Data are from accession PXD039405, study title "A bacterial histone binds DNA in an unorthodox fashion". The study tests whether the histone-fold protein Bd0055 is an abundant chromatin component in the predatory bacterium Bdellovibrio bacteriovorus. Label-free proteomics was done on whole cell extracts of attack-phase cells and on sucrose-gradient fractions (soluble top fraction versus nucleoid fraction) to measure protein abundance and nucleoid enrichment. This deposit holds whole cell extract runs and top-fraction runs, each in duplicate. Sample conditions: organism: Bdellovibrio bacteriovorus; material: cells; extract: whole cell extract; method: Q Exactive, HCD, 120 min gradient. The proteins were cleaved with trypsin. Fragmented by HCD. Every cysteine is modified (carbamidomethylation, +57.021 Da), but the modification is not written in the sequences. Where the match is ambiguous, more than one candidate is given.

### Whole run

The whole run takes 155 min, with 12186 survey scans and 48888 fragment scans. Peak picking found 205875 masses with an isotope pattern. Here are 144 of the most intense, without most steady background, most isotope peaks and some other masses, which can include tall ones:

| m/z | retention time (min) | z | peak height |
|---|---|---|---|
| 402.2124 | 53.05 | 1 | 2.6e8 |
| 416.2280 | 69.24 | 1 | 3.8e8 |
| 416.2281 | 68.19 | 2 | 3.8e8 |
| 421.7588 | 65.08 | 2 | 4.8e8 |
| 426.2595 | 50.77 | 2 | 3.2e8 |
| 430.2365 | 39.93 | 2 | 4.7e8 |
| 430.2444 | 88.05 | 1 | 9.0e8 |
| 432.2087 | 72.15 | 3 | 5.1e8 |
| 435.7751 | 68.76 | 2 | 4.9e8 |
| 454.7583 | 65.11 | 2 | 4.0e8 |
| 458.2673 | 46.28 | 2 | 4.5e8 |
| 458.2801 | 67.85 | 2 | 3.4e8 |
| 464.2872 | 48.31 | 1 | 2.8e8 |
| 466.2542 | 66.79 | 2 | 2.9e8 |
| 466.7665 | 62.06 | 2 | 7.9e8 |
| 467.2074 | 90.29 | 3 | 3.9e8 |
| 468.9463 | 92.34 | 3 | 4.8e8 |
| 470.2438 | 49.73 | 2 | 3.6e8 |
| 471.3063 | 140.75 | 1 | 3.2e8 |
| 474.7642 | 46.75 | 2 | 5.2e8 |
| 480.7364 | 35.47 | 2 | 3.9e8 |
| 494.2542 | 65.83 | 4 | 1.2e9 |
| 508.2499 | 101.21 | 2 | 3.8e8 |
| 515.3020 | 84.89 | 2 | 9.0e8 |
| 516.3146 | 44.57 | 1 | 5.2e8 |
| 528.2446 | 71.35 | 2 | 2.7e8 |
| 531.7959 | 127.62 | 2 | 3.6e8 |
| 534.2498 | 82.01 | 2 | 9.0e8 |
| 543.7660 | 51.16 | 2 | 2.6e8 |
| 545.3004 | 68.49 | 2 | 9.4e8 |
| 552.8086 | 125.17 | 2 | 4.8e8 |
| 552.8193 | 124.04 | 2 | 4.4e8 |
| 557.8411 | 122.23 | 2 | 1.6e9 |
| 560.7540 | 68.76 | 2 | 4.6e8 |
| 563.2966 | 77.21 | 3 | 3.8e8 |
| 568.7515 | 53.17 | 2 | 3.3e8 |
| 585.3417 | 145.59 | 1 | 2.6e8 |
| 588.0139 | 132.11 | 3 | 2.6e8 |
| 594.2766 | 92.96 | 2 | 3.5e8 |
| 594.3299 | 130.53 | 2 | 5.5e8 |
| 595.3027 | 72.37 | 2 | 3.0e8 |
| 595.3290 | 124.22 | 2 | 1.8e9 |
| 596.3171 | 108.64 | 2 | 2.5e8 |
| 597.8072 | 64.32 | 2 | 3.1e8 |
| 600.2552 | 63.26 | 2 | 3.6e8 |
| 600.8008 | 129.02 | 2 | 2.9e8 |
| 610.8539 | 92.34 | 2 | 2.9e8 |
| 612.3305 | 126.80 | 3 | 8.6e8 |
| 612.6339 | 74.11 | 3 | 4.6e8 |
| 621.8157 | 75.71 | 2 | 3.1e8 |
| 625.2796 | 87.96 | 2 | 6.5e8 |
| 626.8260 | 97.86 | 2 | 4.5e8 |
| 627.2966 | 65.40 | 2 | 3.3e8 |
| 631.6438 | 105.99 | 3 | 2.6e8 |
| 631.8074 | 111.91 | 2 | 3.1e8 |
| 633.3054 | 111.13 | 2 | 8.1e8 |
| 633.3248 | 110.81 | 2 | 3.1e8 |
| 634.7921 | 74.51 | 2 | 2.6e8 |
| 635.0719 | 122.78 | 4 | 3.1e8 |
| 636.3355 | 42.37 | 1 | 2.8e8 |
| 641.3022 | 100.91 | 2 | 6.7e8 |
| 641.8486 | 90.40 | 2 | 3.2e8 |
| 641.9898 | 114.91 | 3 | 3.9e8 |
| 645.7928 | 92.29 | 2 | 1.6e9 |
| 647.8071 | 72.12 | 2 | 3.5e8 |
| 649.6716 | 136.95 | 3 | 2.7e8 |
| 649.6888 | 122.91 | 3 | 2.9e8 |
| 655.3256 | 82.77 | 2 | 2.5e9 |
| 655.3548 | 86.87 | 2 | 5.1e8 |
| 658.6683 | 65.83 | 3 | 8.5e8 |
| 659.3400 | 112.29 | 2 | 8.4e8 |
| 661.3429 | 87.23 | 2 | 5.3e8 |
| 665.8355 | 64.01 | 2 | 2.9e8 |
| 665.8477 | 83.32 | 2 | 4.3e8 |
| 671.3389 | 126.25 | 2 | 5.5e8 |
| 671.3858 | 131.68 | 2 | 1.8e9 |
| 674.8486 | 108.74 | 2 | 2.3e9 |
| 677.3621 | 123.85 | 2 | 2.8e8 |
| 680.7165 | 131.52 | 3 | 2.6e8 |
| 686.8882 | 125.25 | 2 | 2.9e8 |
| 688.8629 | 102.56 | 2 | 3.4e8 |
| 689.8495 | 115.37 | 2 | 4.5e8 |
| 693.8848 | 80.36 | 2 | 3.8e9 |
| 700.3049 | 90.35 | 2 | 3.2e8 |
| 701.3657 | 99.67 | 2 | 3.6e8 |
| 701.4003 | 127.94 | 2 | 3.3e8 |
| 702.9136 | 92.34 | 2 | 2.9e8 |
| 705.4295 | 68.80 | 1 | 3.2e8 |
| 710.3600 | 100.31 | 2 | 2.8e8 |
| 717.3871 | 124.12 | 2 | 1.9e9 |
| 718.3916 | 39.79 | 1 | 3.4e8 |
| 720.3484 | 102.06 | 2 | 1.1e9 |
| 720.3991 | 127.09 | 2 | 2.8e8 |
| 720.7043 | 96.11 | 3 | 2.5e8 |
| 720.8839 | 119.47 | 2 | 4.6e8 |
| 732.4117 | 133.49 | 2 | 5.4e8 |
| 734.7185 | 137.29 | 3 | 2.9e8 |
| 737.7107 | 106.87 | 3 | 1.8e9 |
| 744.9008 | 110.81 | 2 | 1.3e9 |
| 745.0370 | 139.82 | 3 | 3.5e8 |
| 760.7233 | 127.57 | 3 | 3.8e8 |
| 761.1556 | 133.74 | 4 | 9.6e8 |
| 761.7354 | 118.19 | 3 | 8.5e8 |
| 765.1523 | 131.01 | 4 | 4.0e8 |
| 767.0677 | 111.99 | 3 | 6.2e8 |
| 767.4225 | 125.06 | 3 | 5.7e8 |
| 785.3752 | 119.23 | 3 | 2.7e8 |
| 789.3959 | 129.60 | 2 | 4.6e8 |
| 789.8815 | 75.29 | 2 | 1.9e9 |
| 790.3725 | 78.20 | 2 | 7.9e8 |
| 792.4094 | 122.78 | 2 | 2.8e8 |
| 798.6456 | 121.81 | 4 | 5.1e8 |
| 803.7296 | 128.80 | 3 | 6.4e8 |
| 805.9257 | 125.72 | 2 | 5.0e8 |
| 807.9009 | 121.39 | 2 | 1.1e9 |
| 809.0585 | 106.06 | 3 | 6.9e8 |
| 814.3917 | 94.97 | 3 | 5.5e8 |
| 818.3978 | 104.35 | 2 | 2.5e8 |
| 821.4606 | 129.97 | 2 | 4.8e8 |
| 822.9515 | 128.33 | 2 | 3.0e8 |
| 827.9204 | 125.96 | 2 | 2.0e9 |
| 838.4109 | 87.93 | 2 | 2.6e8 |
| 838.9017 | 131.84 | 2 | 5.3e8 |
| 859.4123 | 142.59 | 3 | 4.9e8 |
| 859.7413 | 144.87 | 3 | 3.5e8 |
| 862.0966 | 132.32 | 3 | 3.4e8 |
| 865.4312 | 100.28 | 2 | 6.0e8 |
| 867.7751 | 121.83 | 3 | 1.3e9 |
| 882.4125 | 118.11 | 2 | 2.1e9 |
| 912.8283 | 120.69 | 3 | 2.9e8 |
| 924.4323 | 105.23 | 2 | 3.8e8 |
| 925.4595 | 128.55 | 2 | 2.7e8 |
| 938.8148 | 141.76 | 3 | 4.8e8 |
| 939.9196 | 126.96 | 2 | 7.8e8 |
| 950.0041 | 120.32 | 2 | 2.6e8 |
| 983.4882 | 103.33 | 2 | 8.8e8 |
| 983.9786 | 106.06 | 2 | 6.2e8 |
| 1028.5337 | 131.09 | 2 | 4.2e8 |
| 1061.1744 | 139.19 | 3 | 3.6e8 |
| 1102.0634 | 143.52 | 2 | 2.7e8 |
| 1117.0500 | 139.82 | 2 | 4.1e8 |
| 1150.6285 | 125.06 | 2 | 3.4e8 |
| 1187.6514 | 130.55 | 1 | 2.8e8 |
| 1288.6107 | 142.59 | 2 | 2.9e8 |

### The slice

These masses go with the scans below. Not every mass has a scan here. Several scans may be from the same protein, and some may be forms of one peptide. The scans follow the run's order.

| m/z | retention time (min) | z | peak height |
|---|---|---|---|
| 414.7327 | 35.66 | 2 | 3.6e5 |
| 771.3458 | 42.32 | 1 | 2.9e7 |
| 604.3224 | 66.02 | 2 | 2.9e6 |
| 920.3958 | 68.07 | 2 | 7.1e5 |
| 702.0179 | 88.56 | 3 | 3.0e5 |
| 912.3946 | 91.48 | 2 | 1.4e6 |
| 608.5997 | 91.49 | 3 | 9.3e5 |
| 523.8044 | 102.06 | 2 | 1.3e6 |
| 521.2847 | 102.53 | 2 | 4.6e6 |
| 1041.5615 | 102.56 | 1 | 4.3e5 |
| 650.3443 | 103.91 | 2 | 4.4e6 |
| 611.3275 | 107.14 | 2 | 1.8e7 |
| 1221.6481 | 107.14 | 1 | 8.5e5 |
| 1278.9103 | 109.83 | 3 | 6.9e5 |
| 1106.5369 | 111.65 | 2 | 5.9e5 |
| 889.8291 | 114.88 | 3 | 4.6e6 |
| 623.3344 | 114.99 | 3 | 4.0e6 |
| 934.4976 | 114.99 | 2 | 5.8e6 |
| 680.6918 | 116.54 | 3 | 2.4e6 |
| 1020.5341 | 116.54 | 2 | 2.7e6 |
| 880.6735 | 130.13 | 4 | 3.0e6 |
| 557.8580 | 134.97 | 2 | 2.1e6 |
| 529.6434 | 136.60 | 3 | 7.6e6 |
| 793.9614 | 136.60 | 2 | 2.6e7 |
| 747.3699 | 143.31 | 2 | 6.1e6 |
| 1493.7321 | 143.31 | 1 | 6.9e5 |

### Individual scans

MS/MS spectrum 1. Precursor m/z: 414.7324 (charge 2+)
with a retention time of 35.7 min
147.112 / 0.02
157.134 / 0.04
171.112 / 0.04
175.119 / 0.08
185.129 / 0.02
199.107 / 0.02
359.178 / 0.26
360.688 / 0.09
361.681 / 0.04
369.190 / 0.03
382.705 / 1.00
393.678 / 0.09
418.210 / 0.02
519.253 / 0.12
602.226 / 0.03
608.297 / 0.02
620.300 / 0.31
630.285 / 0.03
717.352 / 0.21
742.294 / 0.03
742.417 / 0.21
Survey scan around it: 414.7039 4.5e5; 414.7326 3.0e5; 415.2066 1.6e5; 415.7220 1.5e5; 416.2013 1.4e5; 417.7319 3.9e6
Ions assigned: none
Suggested sequence: unidentified

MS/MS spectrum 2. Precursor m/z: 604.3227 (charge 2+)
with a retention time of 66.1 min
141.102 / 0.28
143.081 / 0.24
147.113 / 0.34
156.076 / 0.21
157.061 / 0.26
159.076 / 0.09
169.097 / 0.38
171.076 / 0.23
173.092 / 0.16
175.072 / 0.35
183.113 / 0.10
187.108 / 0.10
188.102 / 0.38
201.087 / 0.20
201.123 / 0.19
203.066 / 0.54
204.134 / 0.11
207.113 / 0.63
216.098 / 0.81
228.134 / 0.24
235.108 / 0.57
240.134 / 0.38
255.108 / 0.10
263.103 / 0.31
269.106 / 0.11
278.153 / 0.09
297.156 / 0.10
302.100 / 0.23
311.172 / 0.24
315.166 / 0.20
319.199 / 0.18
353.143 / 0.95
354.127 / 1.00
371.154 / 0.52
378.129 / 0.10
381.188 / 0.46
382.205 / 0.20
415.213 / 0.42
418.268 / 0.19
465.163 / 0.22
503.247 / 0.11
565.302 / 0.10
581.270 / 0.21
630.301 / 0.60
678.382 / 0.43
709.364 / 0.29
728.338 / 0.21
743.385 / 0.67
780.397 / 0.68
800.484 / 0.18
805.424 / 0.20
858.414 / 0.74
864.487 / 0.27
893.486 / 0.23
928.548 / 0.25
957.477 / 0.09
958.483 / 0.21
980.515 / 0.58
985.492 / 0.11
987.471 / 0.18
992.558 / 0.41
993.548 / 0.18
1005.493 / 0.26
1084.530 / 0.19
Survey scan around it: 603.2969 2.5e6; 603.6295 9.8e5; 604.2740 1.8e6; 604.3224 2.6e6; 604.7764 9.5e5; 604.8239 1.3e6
Ions assigned: 147.113 = y(1); 319.199 = y(3); 418.268 = y(4); 565.302 = y(5); 678.382 = y(6); 864.487 = y(8); 992.558 = y(10); 216.098 = b(2); 201.123 = y(2)-NH3; 800.484 = y(8)-CH4SO; 928.548 = y(10)-CH4SO; 255.108 = b(3)-H2O; 188.102 = a(2)
Suggested sequence: NTGASVLM[+15.9949]VTAK
ID confidence: 99%
Protein: DNA-binding response regulator PhoB (phoB, Q6MP48)
Likely interfering peptide: SDFDLSQHMK [z=2] - 203.066 = b(2); 278.153 = y(2); 415.213 = y(3); 465.163 = b(4); 630.301 = y(5); 743.385 = y(6); 858.414 = y(7)

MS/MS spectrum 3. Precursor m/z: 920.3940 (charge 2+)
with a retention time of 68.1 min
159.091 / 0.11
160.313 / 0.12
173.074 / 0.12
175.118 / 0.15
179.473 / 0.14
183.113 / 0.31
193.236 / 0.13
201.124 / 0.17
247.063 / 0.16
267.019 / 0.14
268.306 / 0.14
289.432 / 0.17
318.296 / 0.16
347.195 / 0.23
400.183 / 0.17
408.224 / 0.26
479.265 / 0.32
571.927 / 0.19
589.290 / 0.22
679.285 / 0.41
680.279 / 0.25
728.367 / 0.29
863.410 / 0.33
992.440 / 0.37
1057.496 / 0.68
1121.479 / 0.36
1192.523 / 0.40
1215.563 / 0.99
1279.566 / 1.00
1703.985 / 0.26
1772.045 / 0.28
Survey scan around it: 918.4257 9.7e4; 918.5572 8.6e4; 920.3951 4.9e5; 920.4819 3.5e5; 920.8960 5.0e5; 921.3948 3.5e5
Ions assigned: 175.118 = y(1); 679.285 = y(5); 863.410 = y(7); 992.440 = y(8); 1121.479 = y(9); 1192.523 = y(10); 1279.566 = y(11); 201.124 = b(2); 728.367 = y(6)-CH4SO; 1057.496 = y(9)-CH4SO; 1215.563 = y(11)-CH4SO; 183.113 = b(2)-H2O
Suggested sequence: VTECASAEEALNEM[+15.9949]NR
ID confidence: 99%
Protein: DNA-binding response regulator PhoB (phoB, Q6MP48)

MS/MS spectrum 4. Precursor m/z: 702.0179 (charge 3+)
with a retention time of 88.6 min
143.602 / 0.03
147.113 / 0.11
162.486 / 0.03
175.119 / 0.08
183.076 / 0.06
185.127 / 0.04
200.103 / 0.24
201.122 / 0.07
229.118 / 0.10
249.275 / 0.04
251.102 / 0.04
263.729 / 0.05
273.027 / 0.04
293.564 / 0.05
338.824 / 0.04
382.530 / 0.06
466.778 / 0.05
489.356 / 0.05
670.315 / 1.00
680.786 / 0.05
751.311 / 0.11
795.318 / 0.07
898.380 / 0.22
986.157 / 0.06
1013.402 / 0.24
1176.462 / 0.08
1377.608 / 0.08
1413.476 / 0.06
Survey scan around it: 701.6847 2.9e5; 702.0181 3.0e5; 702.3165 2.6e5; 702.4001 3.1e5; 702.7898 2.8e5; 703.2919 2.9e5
Ions assigned: none
Suggested sequence: no reliable match

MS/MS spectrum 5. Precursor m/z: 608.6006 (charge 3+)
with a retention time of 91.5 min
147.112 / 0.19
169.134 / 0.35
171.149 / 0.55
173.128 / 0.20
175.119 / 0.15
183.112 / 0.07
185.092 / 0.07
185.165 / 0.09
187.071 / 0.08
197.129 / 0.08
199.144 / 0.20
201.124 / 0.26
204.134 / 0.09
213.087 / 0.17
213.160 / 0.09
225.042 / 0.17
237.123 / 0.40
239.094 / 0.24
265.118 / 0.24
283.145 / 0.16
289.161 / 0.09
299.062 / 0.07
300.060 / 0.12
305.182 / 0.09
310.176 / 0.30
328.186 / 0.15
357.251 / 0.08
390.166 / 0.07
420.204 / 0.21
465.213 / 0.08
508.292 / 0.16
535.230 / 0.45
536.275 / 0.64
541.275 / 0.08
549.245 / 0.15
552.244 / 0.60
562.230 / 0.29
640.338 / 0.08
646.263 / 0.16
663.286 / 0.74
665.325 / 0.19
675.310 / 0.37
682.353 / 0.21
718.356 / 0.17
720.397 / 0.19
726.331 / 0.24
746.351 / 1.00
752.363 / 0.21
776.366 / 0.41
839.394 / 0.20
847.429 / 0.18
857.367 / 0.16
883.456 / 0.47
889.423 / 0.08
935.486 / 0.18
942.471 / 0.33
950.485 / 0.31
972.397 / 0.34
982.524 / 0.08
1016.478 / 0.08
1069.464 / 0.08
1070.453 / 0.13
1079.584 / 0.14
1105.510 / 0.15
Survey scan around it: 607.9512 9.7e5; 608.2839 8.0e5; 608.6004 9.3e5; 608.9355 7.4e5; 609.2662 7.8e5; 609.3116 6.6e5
Against scan 3, this peptide measures about 15.99 Da lighter. Recurring here: that scan's b(2) and y(1). Shifted by that mass: that scan's y(5) to 663.286, y(9) to 1105.510.
Ions assigned: 175.119 = y(1); 289.161 = y(2); 420.204 = y(3); 549.245 = y(4); 663.286 = y(5); 776.366 = y(6); 1105.510 = y(9); 201.124 = b(2); 646.263 = y(5)-NH3; 183.112 = b(2)-H2O; 173.128 = a(2)
Suggested sequence: VTECASAEEALNEMNR
ID confidence: 99%
Protein: DNA-binding response regulator PhoB (phoB, Q6MP48)

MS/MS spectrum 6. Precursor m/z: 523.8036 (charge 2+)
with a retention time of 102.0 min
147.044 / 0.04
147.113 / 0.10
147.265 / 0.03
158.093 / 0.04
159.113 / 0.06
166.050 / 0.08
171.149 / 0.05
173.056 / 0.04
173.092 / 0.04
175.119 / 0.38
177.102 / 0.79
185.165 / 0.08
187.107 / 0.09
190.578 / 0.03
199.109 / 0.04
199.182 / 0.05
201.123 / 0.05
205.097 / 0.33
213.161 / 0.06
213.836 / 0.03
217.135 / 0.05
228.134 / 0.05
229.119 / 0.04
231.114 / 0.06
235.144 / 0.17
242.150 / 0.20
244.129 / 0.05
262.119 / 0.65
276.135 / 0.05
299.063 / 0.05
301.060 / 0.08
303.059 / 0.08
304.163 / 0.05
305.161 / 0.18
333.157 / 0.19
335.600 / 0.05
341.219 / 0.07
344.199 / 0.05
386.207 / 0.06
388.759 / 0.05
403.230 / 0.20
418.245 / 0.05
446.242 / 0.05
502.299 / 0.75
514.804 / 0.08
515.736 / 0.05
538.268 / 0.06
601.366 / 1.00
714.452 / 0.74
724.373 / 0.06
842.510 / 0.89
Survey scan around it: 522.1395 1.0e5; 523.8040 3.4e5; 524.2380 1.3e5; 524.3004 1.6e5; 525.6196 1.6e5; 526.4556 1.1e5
Ions assigned: 175.119 = y(1); 304.163 = y(2); 403.230 = y(3); 502.299 = y(4); 601.366 = y(5); 714.452 = y(6); 842.510 = y(8); 205.097 = b(2); 262.119 = b(3); 333.157 = b(4); 446.242 = b(5); 158.093 = y(1)-NH3; 386.207 = y(3)-NH3; 177.102 = a(2); 305.161 = a(4); 418.245 = a(5); 514.804 = p-H2O++; 185.165 = internal LV-CO; 201.123 = internal VE-CO; 213.161 = internal LV; 229.119 = internal VE; 242.150 = internal GAL; 276.135 = internal FGA; 341.219 = internal GALV
Suggested sequence: GFGALVVVER
ID confidence: 99%
Protein: Diadenylate cyclase (dacA, A0A150WE78)

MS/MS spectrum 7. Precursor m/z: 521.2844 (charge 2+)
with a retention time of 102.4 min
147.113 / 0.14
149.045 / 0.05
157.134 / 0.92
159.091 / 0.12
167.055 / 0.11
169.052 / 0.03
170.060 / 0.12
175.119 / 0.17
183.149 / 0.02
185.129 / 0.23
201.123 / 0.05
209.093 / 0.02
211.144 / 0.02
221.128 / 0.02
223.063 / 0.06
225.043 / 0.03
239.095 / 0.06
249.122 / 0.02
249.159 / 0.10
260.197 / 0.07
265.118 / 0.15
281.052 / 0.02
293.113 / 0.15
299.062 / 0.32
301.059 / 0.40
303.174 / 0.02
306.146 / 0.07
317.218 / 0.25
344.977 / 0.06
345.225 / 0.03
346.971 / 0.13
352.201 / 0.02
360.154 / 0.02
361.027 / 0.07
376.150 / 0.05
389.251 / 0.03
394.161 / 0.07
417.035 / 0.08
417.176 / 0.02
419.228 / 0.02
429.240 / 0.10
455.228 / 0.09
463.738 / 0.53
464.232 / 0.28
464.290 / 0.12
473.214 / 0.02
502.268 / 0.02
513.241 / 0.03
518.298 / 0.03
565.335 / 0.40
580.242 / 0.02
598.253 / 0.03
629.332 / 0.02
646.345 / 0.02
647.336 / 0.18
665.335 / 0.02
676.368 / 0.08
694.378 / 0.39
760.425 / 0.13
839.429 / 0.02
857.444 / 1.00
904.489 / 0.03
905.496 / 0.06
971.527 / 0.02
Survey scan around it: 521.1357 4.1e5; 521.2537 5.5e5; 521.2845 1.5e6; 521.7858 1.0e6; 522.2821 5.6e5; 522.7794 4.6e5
Ions assigned: 147.113 = y(1); 260.197 = y(2); 317.218 = y(3); 464.290 = y(4); 565.335 = y(5); 694.378 = y(6); 857.444 = y(7); 185.129 = b(2); 676.368 = y(6)-H2O; 839.429 = y(7)-H2O; 157.134 = a(2); 221.128 = internal TF-CO; 249.122 = internal TF; 265.118 = internal YE-CO; 293.113 = internal YE; 306.146 = internal TFG; 376.150 = internal YET-H2O; 394.161 = internal YET; 419.228 = internal TFGL
Suggested sequence: ALYETFGLK
ID confidence: 99%
Protein: Diadenylate cyclase (dacA, A0A150WE78)

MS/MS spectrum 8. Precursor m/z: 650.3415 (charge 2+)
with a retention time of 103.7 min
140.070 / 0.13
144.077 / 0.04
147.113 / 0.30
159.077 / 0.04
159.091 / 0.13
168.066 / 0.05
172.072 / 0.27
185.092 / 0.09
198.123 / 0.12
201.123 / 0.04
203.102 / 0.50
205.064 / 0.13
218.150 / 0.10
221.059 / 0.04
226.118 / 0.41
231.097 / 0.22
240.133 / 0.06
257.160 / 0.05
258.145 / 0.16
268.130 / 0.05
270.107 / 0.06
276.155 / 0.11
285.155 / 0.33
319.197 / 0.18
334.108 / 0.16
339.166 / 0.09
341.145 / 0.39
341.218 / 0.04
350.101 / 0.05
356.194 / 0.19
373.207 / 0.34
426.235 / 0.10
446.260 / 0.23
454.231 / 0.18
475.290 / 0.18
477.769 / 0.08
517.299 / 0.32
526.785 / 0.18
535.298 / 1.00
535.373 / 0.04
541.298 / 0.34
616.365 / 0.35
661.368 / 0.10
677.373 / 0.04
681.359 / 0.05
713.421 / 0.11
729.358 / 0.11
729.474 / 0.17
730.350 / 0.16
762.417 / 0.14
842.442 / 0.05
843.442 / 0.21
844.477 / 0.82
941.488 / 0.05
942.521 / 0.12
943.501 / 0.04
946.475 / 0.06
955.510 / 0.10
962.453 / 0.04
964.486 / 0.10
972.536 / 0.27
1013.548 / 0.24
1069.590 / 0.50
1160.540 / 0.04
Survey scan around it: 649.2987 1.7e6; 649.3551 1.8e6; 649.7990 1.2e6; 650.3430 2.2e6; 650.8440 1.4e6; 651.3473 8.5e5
Ions assigned: 147.113 = y(1); 276.155 = y(2); 446.260 = y(4); 517.299 = y(5); 616.365 = y(6); 844.477 = y(8); 972.536 = y(9); 1069.590 = y(10); 535.298 = y(10)++; 231.097 = b(2); 258.145 = y(2)-H2O; 955.510 = y(9)-NH3; 477.769 = y(9)-H2O++; 526.785 = y(10)-NH3++; 203.102 = a(2); 198.123 = internal PQ-CO; 226.118 = internal PQ; 341.145 = internal PQD; 341.218 = internal IVAG; 454.231 = internal PQDI
Suggested sequence: TEPQDIVAGLEK
ID confidence: 99%
Protein: DNA-binding response regulator PhoB (phoB, Q6MP48)
Likely interfering peptide: NGLAVLGMPAPEK [z=2] - 172.072 = b(2); 285.155 = b(3); 356.194 = b(4); 373.207 = y(3); 541.298 = y(5); 729.358 = y(7); 842.442 = y(8)

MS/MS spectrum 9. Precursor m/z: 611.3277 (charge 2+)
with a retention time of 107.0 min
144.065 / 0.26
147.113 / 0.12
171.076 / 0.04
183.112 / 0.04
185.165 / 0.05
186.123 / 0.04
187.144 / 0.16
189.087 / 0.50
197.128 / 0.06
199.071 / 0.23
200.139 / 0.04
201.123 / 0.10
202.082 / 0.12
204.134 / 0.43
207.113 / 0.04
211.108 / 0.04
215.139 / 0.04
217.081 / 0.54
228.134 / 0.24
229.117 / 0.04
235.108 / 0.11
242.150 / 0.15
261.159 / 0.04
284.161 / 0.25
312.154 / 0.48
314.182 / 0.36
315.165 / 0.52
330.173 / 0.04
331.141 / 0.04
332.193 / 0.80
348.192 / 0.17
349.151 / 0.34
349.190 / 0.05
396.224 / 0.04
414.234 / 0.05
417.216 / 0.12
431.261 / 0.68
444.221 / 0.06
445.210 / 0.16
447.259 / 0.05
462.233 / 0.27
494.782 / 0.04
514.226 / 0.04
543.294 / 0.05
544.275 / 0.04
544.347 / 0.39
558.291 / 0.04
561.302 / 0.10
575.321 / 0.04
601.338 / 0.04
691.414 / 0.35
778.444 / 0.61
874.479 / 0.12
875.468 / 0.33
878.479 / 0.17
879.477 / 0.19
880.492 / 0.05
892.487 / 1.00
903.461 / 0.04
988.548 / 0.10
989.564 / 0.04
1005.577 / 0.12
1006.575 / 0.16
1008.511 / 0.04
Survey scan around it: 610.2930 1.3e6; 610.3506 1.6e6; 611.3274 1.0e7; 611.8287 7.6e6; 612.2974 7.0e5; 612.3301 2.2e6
Ions assigned: 147.113 = y(1); 204.134 = y(2); 332.193 = y(3); 431.261 = y(4); 544.347 = y(5); 691.414 = y(6); 778.444 = y(7); 892.487 = y(8); 1005.577 = y(9); 217.081 = b(2); 186.123 = y(2)-H2O; 314.182 = y(3)-H2O; 315.165 = y(3)-NH3; 414.234 = y(4)-NH3; 874.479 = y(8)-H2O; 875.468 = y(8)-NH3; 988.548 = y(9)-NH3; 494.782 = y(9)-NH3++; 199.071 = b(2)-H2O; 312.154 = b(3)-H2O; 189.087 = a(2); 187.144 = internal TI-CO; 197.128 = internal TI-H2O; 200.139 = internal IN-CO; 202.082 = internal NS; 207.113 = internal SF-CO; 215.139 = internal TI; 228.134 = internal IN; 235.108 = internal SF; 261.159 = internal FL; 331.141 = internal NSF-H2O; 348.192 = internal SFL; 349.151 = internal NSF; 447.259 = internal SFLV; 462.233 = internal INSF
Suggested sequence: DTINSFLVQGK
ID confidence: 99%
Protein: Flagellar protein FliL (B9G79_02800, A0A1Z3ND25)

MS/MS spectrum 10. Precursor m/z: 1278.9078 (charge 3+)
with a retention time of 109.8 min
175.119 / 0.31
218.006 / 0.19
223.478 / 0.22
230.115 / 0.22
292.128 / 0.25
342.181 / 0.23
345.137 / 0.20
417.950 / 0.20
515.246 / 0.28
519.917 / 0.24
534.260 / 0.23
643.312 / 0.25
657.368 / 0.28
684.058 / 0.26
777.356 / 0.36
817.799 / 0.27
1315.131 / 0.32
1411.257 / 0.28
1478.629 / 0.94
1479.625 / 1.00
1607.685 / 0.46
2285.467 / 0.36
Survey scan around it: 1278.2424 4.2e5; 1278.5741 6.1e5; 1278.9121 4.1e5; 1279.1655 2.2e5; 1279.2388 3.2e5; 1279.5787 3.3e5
Ions assigned: none
Suggested sequence: no confident match

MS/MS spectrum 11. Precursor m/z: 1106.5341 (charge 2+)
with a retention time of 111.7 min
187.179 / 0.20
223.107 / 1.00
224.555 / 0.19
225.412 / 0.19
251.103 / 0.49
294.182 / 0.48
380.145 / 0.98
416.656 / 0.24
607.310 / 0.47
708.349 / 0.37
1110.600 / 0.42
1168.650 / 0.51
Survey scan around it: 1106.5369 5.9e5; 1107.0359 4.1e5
Ions assigned: 294.182 = y(2); 607.310 = y(5); 251.103 = b(2); 380.145 = b(3); 223.107 = a(2)
Suggested sequence: SYEISYNGEPLHLTPSEFK at M+1
ID confidence: 85%
Protein: DNA-binding response regulator PhoB (phoB, Q6MP48)

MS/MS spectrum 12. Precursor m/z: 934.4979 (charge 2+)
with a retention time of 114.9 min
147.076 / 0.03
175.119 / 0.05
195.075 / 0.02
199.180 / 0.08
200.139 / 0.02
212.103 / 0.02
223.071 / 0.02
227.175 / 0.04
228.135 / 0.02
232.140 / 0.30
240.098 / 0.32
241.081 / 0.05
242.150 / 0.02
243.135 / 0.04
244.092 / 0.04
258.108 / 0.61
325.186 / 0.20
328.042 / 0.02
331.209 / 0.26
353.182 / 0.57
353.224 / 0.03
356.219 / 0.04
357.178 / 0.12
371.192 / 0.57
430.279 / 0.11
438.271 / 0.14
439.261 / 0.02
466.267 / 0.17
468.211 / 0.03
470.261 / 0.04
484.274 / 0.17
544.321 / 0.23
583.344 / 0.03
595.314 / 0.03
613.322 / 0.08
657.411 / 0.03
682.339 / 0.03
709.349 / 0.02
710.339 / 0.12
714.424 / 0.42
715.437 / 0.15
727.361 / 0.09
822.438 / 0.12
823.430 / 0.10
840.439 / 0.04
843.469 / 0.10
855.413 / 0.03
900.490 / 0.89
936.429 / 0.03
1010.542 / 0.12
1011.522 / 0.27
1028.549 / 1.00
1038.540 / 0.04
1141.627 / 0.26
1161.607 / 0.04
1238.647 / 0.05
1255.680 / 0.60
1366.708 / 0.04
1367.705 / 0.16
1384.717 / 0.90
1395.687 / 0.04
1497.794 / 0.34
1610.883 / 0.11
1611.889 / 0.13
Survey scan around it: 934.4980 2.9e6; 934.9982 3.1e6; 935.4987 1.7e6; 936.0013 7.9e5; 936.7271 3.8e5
Ions assigned: 175.119 = y(1); 232.140 = y(2); 331.209 = y(3); 430.279 = y(4); 544.321 = y(5); 657.411 = y(6); 714.424 = y(7); 843.469 = y(8); 900.490 = y(9); 1028.549 = y(10); 1141.627 = y(11); 1255.680 = y(12); 1384.717 = y(13); 1497.794 = y(14); 1610.883 = y(15); 258.108 = b(2); 371.192 = b(3); 484.274 = b(4); 613.322 = b(5); 727.361 = b(6); 840.439 = b(7); 1010.542 = y(10)-H2O; 1011.522 = y(10)-NH3; 1238.647 = y(12)-NH3; 1366.708 = y(13)-H2O; 240.098 = b(2)-H2O; 241.081 = b(2)-NH3; 353.182 = b(3)-H2O; 466.267 = b(4)-H2O; 595.314 = b(5)-H2O; 709.349 = b(6)-H2O; 710.339 = b(6)-NH3; 822.438 = b(7)-H2O; 199.180 = internal LI-CO; 200.139 = internal NI-CO; 227.175 = internal LI; 228.135 = internal NI; 242.150 = internal QL; 243.135 = internal IE; 244.092 = internal EN; 356.219 = internal LIE; 357.178 = internal IEN; 470.261 = internal LIEN; 1611.889 = y(15) isotope
Suggested sequence: EQLIENIQGEGINVVGR
ID confidence: 99%
Protein: DNA-binding response regulator PhoB (phoB, Q6MP48)

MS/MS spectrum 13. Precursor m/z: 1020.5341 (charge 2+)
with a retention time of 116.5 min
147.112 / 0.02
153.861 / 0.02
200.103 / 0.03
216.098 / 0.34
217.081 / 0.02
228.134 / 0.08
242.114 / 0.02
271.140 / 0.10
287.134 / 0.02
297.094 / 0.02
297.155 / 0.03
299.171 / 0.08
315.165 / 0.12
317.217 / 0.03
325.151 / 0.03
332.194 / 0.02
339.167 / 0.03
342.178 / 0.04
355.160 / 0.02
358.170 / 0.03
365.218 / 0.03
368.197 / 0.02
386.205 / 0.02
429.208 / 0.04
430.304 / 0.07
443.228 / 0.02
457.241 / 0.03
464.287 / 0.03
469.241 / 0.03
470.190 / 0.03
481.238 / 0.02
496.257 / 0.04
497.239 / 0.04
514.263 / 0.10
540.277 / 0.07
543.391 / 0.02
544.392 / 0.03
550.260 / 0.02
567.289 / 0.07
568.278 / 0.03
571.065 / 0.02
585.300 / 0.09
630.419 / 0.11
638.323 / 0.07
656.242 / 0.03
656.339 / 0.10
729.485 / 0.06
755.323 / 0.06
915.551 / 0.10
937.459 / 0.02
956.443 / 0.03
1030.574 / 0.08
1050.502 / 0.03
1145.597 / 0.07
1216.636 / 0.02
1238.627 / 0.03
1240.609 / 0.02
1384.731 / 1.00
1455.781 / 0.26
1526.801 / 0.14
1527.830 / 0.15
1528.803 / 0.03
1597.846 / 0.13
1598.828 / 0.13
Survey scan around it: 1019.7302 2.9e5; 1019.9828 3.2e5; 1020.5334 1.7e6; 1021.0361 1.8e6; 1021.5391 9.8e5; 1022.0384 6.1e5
Ions assigned: 147.112 = y(1); 317.217 = y(3); 430.304 = y(4); 543.391 = y(5); 630.419 = y(6); 729.485 = y(7); 915.551 = y(9); 1030.574 = y(10); 1145.597 = y(11); 1216.636 = y(12); 1384.731 = y(14); 1455.781 = y(15); 1526.801 = y(16); 1597.846 = y(17); 216.098 = b(2); 315.165 = b(3); 443.228 = b(4); 514.263 = b(5); 585.300 = b(6); 656.339 = b(7); 297.155 = b(3)-H2O; 496.257 = b(5)-H2O; 497.239 = b(5)-NH3; 567.289 = b(6)-H2O; 568.278 = b(6)-NH3; 638.323 = b(7)-H2O; 200.103 = internal QA; 228.134 = internal QV; 271.140 = internal QAA; 299.171 = internal VQA; 342.178 = internal QAAA; 355.160 = internal PAAD; 470.190 = internal PAADD
Suggested sequence: SQVQAAAPAADDGEVSLLGLK
ID confidence: 99%
Protein: DNA-binding response regulator PhoB (phoB, Q6MP48)

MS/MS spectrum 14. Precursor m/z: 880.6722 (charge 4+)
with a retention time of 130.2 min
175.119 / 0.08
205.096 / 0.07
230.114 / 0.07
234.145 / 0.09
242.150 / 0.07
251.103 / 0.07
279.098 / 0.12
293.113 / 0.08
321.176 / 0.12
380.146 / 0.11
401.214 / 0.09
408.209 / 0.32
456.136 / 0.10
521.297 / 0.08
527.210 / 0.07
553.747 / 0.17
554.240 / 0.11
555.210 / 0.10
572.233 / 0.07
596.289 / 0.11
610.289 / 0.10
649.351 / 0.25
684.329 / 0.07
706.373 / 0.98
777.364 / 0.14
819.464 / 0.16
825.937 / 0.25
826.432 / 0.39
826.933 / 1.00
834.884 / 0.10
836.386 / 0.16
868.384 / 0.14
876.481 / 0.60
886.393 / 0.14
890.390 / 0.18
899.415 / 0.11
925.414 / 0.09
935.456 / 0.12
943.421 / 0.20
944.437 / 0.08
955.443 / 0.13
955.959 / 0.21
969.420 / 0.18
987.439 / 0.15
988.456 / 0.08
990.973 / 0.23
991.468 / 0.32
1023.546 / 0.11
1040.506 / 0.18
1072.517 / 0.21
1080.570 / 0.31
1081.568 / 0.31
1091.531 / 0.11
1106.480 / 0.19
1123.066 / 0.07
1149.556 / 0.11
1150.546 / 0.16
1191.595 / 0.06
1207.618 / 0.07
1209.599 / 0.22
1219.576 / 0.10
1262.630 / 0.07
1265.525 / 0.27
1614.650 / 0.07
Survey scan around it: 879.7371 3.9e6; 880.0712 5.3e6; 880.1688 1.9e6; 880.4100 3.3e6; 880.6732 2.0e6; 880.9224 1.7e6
Ions assigned: none
Suggested sequence: not identified

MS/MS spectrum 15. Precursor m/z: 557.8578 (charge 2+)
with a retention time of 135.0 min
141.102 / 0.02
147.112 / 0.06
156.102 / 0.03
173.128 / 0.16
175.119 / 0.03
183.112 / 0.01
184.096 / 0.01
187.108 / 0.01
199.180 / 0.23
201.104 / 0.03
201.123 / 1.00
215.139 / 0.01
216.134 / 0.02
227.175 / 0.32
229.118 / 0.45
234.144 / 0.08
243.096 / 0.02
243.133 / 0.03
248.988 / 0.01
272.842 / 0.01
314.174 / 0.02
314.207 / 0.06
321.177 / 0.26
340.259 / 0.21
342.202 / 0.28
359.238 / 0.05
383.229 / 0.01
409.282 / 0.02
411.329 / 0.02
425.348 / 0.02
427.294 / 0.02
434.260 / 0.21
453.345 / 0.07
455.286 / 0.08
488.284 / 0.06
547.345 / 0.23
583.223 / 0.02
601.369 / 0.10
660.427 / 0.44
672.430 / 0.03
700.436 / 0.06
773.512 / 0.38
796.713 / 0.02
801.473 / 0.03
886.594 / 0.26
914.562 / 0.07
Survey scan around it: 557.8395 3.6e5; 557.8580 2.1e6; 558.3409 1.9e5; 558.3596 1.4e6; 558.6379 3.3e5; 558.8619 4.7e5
Ions assigned: 147.112 = y(1); 234.144 = y(2); 321.177 = y(3); 434.260 = y(4); 547.345 = y(5); 660.427 = y(6); 773.512 = y(7); 886.594 = y(8); 229.118 = b(2); 342.202 = b(3); 455.286 = b(4); 216.134 = y(2)-H2O; 201.123 = a(2); 314.207 = a(3); 199.180 = internal II-CO; 227.175 = internal II; 340.259 = internal III; 453.345 = internal IIII
Suggested sequence: DIIIIILSSK
ID confidence: 99%
Protein: Flagellar protein FliL (B9G79_02800, A0A1Z3ND25)

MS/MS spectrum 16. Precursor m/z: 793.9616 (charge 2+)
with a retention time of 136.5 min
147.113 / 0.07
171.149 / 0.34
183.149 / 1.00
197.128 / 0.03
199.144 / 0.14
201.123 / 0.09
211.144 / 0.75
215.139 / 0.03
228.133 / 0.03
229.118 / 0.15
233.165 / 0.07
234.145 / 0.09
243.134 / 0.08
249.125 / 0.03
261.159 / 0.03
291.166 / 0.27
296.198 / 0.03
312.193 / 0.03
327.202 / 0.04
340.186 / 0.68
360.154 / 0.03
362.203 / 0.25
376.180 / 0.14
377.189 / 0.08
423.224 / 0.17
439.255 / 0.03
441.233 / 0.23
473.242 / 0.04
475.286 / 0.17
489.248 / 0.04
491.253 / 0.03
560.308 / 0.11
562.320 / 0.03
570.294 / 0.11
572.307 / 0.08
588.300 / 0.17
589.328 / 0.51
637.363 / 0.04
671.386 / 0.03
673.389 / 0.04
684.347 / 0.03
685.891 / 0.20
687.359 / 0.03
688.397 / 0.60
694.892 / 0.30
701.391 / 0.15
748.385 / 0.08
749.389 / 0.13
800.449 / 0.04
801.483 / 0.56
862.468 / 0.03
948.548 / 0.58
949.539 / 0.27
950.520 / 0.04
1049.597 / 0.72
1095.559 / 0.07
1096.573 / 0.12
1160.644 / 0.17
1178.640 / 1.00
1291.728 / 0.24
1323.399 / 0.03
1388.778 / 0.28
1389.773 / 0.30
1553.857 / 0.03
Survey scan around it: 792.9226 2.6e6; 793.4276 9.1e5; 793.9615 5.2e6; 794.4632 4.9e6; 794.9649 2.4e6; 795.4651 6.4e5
Ions assigned: 147.113 = y(1); 234.145 = y(2); 291.166 = y(3); 362.203 = y(4); 475.286 = y(5); 589.328 = y(6); 688.397 = y(7); 801.483 = y(8); 948.548 = y(9); 1049.597 = y(10); 1178.640 = y(11); 1291.728 = y(12); 1388.778 = y(13); 694.892 = y(13)++; 199.144 = b(2); 296.198 = b(3); 572.307 = y(6)-NH3; 637.363 = y(12)-H2O++; 685.891 = y(13)-H2O++; 171.149 = a(2); 183.149 = internal PL-CO; 197.128 = internal VP; 211.144 = internal PL; 215.139 = internal LE-CO; 228.133 = internal NL; 233.165 = internal FI-CO; 243.134 = internal LE; 249.125 = internal TF; 261.159 = internal FI; 327.202 = internal IVN; 340.186 = internal PLE; 439.255 = internal VPLE; 441.233 = internal PLET; 491.253 = internal LETF; 588.300 = internal PLETF; 701.391 = internal PLETFI; 1389.773 = y(13) isotope
Suggested sequence: VVPLETFIVNLAGSK
ID confidence: 99%
Protein: Flagellar protein FliL (B9G79_02800, A0A1Z3ND25)

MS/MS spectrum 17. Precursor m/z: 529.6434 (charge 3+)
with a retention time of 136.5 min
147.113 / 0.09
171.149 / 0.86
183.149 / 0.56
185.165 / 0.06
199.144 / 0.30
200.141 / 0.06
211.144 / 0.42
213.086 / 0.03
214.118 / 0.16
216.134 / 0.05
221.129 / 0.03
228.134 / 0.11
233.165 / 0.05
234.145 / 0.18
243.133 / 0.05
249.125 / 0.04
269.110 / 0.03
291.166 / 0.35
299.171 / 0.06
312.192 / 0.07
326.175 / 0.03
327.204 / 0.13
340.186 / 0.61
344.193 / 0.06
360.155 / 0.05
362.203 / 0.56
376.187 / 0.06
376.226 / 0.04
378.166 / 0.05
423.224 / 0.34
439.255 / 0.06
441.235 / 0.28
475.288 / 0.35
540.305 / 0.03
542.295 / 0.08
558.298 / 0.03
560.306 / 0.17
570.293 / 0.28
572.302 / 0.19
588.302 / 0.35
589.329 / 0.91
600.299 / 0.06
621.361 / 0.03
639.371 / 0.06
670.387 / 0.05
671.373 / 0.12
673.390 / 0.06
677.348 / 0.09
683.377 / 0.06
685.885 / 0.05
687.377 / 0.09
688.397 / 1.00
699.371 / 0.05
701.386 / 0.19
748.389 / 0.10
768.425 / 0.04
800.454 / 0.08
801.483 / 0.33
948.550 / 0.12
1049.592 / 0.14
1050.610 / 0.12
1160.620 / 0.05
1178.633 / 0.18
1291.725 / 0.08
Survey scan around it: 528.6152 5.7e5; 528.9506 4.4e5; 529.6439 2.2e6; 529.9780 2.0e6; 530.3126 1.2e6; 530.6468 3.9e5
The same neutral mass as scan 16, at another charge and at about the same time. Recurring here: that scan's y(5), y(6), y(7), y(8), y(9), y(10), y(11) and y(12).
Ions assigned: 147.113 = y(1); 234.145 = y(2); 291.166 = y(3); 362.203 = y(4); 475.288 = y(5); 589.329 = y(6); 688.397 = y(7); 801.483 = y(8); 948.550 = y(9); 1049.592 = y(10); 1178.633 = y(11); 1291.725 = y(12); 199.144 = b(2); 639.371 = b(6); 216.134 = y(2)-H2O; 344.193 = y(4)-H2O; 572.302 = y(6)-NH3; 670.387 = y(7)-H2O; 671.373 = y(7)-NH3; 1160.620 = y(11)-H2O; 685.885 = y(13)-H2O++; 621.361 = b(6)-H2O; 768.425 = b(7)-H2O; 171.149 = a(2); 183.149 = internal PL-CO; 200.141 = internal NL-CO; 211.144 = internal PL; 214.118 = internal VN; 221.129 = internal TF-CO; 228.134 = internal NL; 243.133 = internal LE; 249.125 = internal TF; 299.171 = internal NLA; 327.204 = internal IVN; 340.186 = internal PLE; 360.155 = internal ETF-H2O; 378.166 = internal ETF; 439.255 = internal VPLE; 441.235 = internal PLET; 588.302 = internal PLETF; 701.386 = internal PLETFI
Suggested sequence: VVPLETFIVNLAGSK
ID confidence: 99%
Protein: Flagellar protein FliL (B9G79_02800, A0A1Z3ND25)

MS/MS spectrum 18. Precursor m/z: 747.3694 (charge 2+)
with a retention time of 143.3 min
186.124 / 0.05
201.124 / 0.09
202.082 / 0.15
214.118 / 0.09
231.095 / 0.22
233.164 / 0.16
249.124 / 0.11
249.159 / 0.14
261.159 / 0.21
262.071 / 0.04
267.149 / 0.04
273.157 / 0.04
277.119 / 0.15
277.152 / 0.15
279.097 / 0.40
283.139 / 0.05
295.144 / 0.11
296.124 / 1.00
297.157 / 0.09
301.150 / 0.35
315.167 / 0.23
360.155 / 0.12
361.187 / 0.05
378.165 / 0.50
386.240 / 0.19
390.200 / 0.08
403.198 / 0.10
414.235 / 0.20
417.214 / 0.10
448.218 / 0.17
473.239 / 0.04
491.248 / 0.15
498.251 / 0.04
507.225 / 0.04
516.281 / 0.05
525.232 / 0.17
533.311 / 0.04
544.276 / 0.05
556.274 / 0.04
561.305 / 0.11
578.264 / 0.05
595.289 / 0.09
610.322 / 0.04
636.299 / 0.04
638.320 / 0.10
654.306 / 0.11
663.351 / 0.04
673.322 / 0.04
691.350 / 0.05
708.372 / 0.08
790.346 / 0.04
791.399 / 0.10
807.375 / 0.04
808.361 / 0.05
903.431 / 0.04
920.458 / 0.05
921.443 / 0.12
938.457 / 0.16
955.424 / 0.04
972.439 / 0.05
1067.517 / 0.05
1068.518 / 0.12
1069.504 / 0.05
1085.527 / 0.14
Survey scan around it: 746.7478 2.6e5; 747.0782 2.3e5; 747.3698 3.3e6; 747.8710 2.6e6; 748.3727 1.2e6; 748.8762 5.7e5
Ions assigned: 296.124 = y(2); 556.274 = y(4); 201.124 = b(2); 315.167 = b(3); 414.235 = b(4); 561.305 = b(5); 708.372 = b(6); 938.457 = b(8); 1085.527 = b(9); 279.097 = y(2)-NH3; 297.157 = b(3)-H2O; 544.276 = b(5)-NH3; 691.350 = b(6)-NH3; 791.399 = b(7)-H2O; 920.458 = b(8)-H2O; 921.443 = b(8)-NH3; 1067.517 = b(9)-H2O; 1068.518 = b(9)-NH3; 386.240 = a(4); 533.311 = a(5); 283.139 = internal SNV-H2O; 301.150 = internal SNV; 360.155 = internal FTE-H2O; 361.187 = internal NVF; 378.165 = internal FTE; 390.200 = internal EFI; 448.218 = internal SNVF; 491.248 = internal TEFI; 525.232 = internal FFTE
Suggested sequence: ISNVFFTEFIYN
ID confidence: 99%
Protein: Flagellar protein FliL (B9G79_02800, A0A1Z3ND25)

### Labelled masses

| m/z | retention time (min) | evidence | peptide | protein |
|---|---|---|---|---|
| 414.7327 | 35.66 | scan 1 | unknown | - |
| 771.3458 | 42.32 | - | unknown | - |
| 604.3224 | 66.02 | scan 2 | NTGASVLM[+15.9949]VTAK | phoB |
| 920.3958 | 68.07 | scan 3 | VTECASAEEALNEM[+15.9949]NR | phoB |
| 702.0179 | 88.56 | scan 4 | unknown | - |
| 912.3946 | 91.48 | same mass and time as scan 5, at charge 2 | VTECASAEEALNEMNR | phoB |
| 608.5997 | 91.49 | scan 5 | VTECASAEEALNEMNR | phoB |
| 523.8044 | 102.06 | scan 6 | GFGALVVVER | dacA |
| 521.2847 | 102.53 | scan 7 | ALYETFGLK | dacA |
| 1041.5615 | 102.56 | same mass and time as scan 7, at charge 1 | ALYETFGLK | dacA |
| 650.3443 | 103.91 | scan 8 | TEPQDIVAGLEK | phoB |
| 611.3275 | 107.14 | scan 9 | DTINSFLVQGK | Flagellar protein FliL (A0A1Z3ND25) |
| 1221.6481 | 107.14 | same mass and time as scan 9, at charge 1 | DTINSFLVQGK | Flagellar protein FliL (A0A1Z3ND25) |
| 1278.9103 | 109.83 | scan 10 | unknown | - |
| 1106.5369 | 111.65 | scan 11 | SYEISYNGEPLHLTPSEFK at M+1 | phoB |
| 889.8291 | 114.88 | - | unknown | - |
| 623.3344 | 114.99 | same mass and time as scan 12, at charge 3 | EQLIENIQGEGINVVGR | phoB |
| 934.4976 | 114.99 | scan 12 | EQLIENIQGEGINVVGR | phoB |
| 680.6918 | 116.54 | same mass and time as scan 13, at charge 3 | SQVQAAAPAADDGEVSLLGLK | phoB |
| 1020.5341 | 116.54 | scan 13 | SQVQAAAPAADDGEVSLLGLK | phoB |
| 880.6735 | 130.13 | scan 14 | unknown | - |
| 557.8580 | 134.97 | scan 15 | DIIIIILSSK | Flagellar protein FliL (A0A1Z3ND25) |
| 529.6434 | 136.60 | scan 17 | VVPLETFIVNLAGSK | Flagellar protein FliL (A0A1Z3ND25) |
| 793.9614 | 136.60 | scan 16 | VVPLETFIVNLAGSK | Flagellar protein FliL (A0A1Z3ND25) |
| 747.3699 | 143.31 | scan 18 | ISNVFFTEFIYN | Flagellar protein FliL (A0A1Z3ND25) |
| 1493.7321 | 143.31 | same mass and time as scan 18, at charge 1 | ISNVFFTEFIYN | Flagellar protein FliL (A0A1Z3ND25) |

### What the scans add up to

- Scans 2, 3, 5, 8, 11, 12 and 13: 6 peptides of DNA-binding response regulator PhoB (phoB, Q6MP48). These scans cover residues 23-38, 66-89, 115-135, 140-158 and 174-190 of its 225 residues.
- Scans 6 and 7: 2 peptides of Diadenylate cyclase (dacA, A0A150WE78). These scans cover residues 130-139 and 251-259 of its 270 residues.
- Scans 9, 15, 16, 17 and 18: 4 peptides of Flagellar protein FliL (B9G79_02800, A0A1Z3ND25). These scans cover residues 86-100, 131-140 and 160-182 of its 182 residues.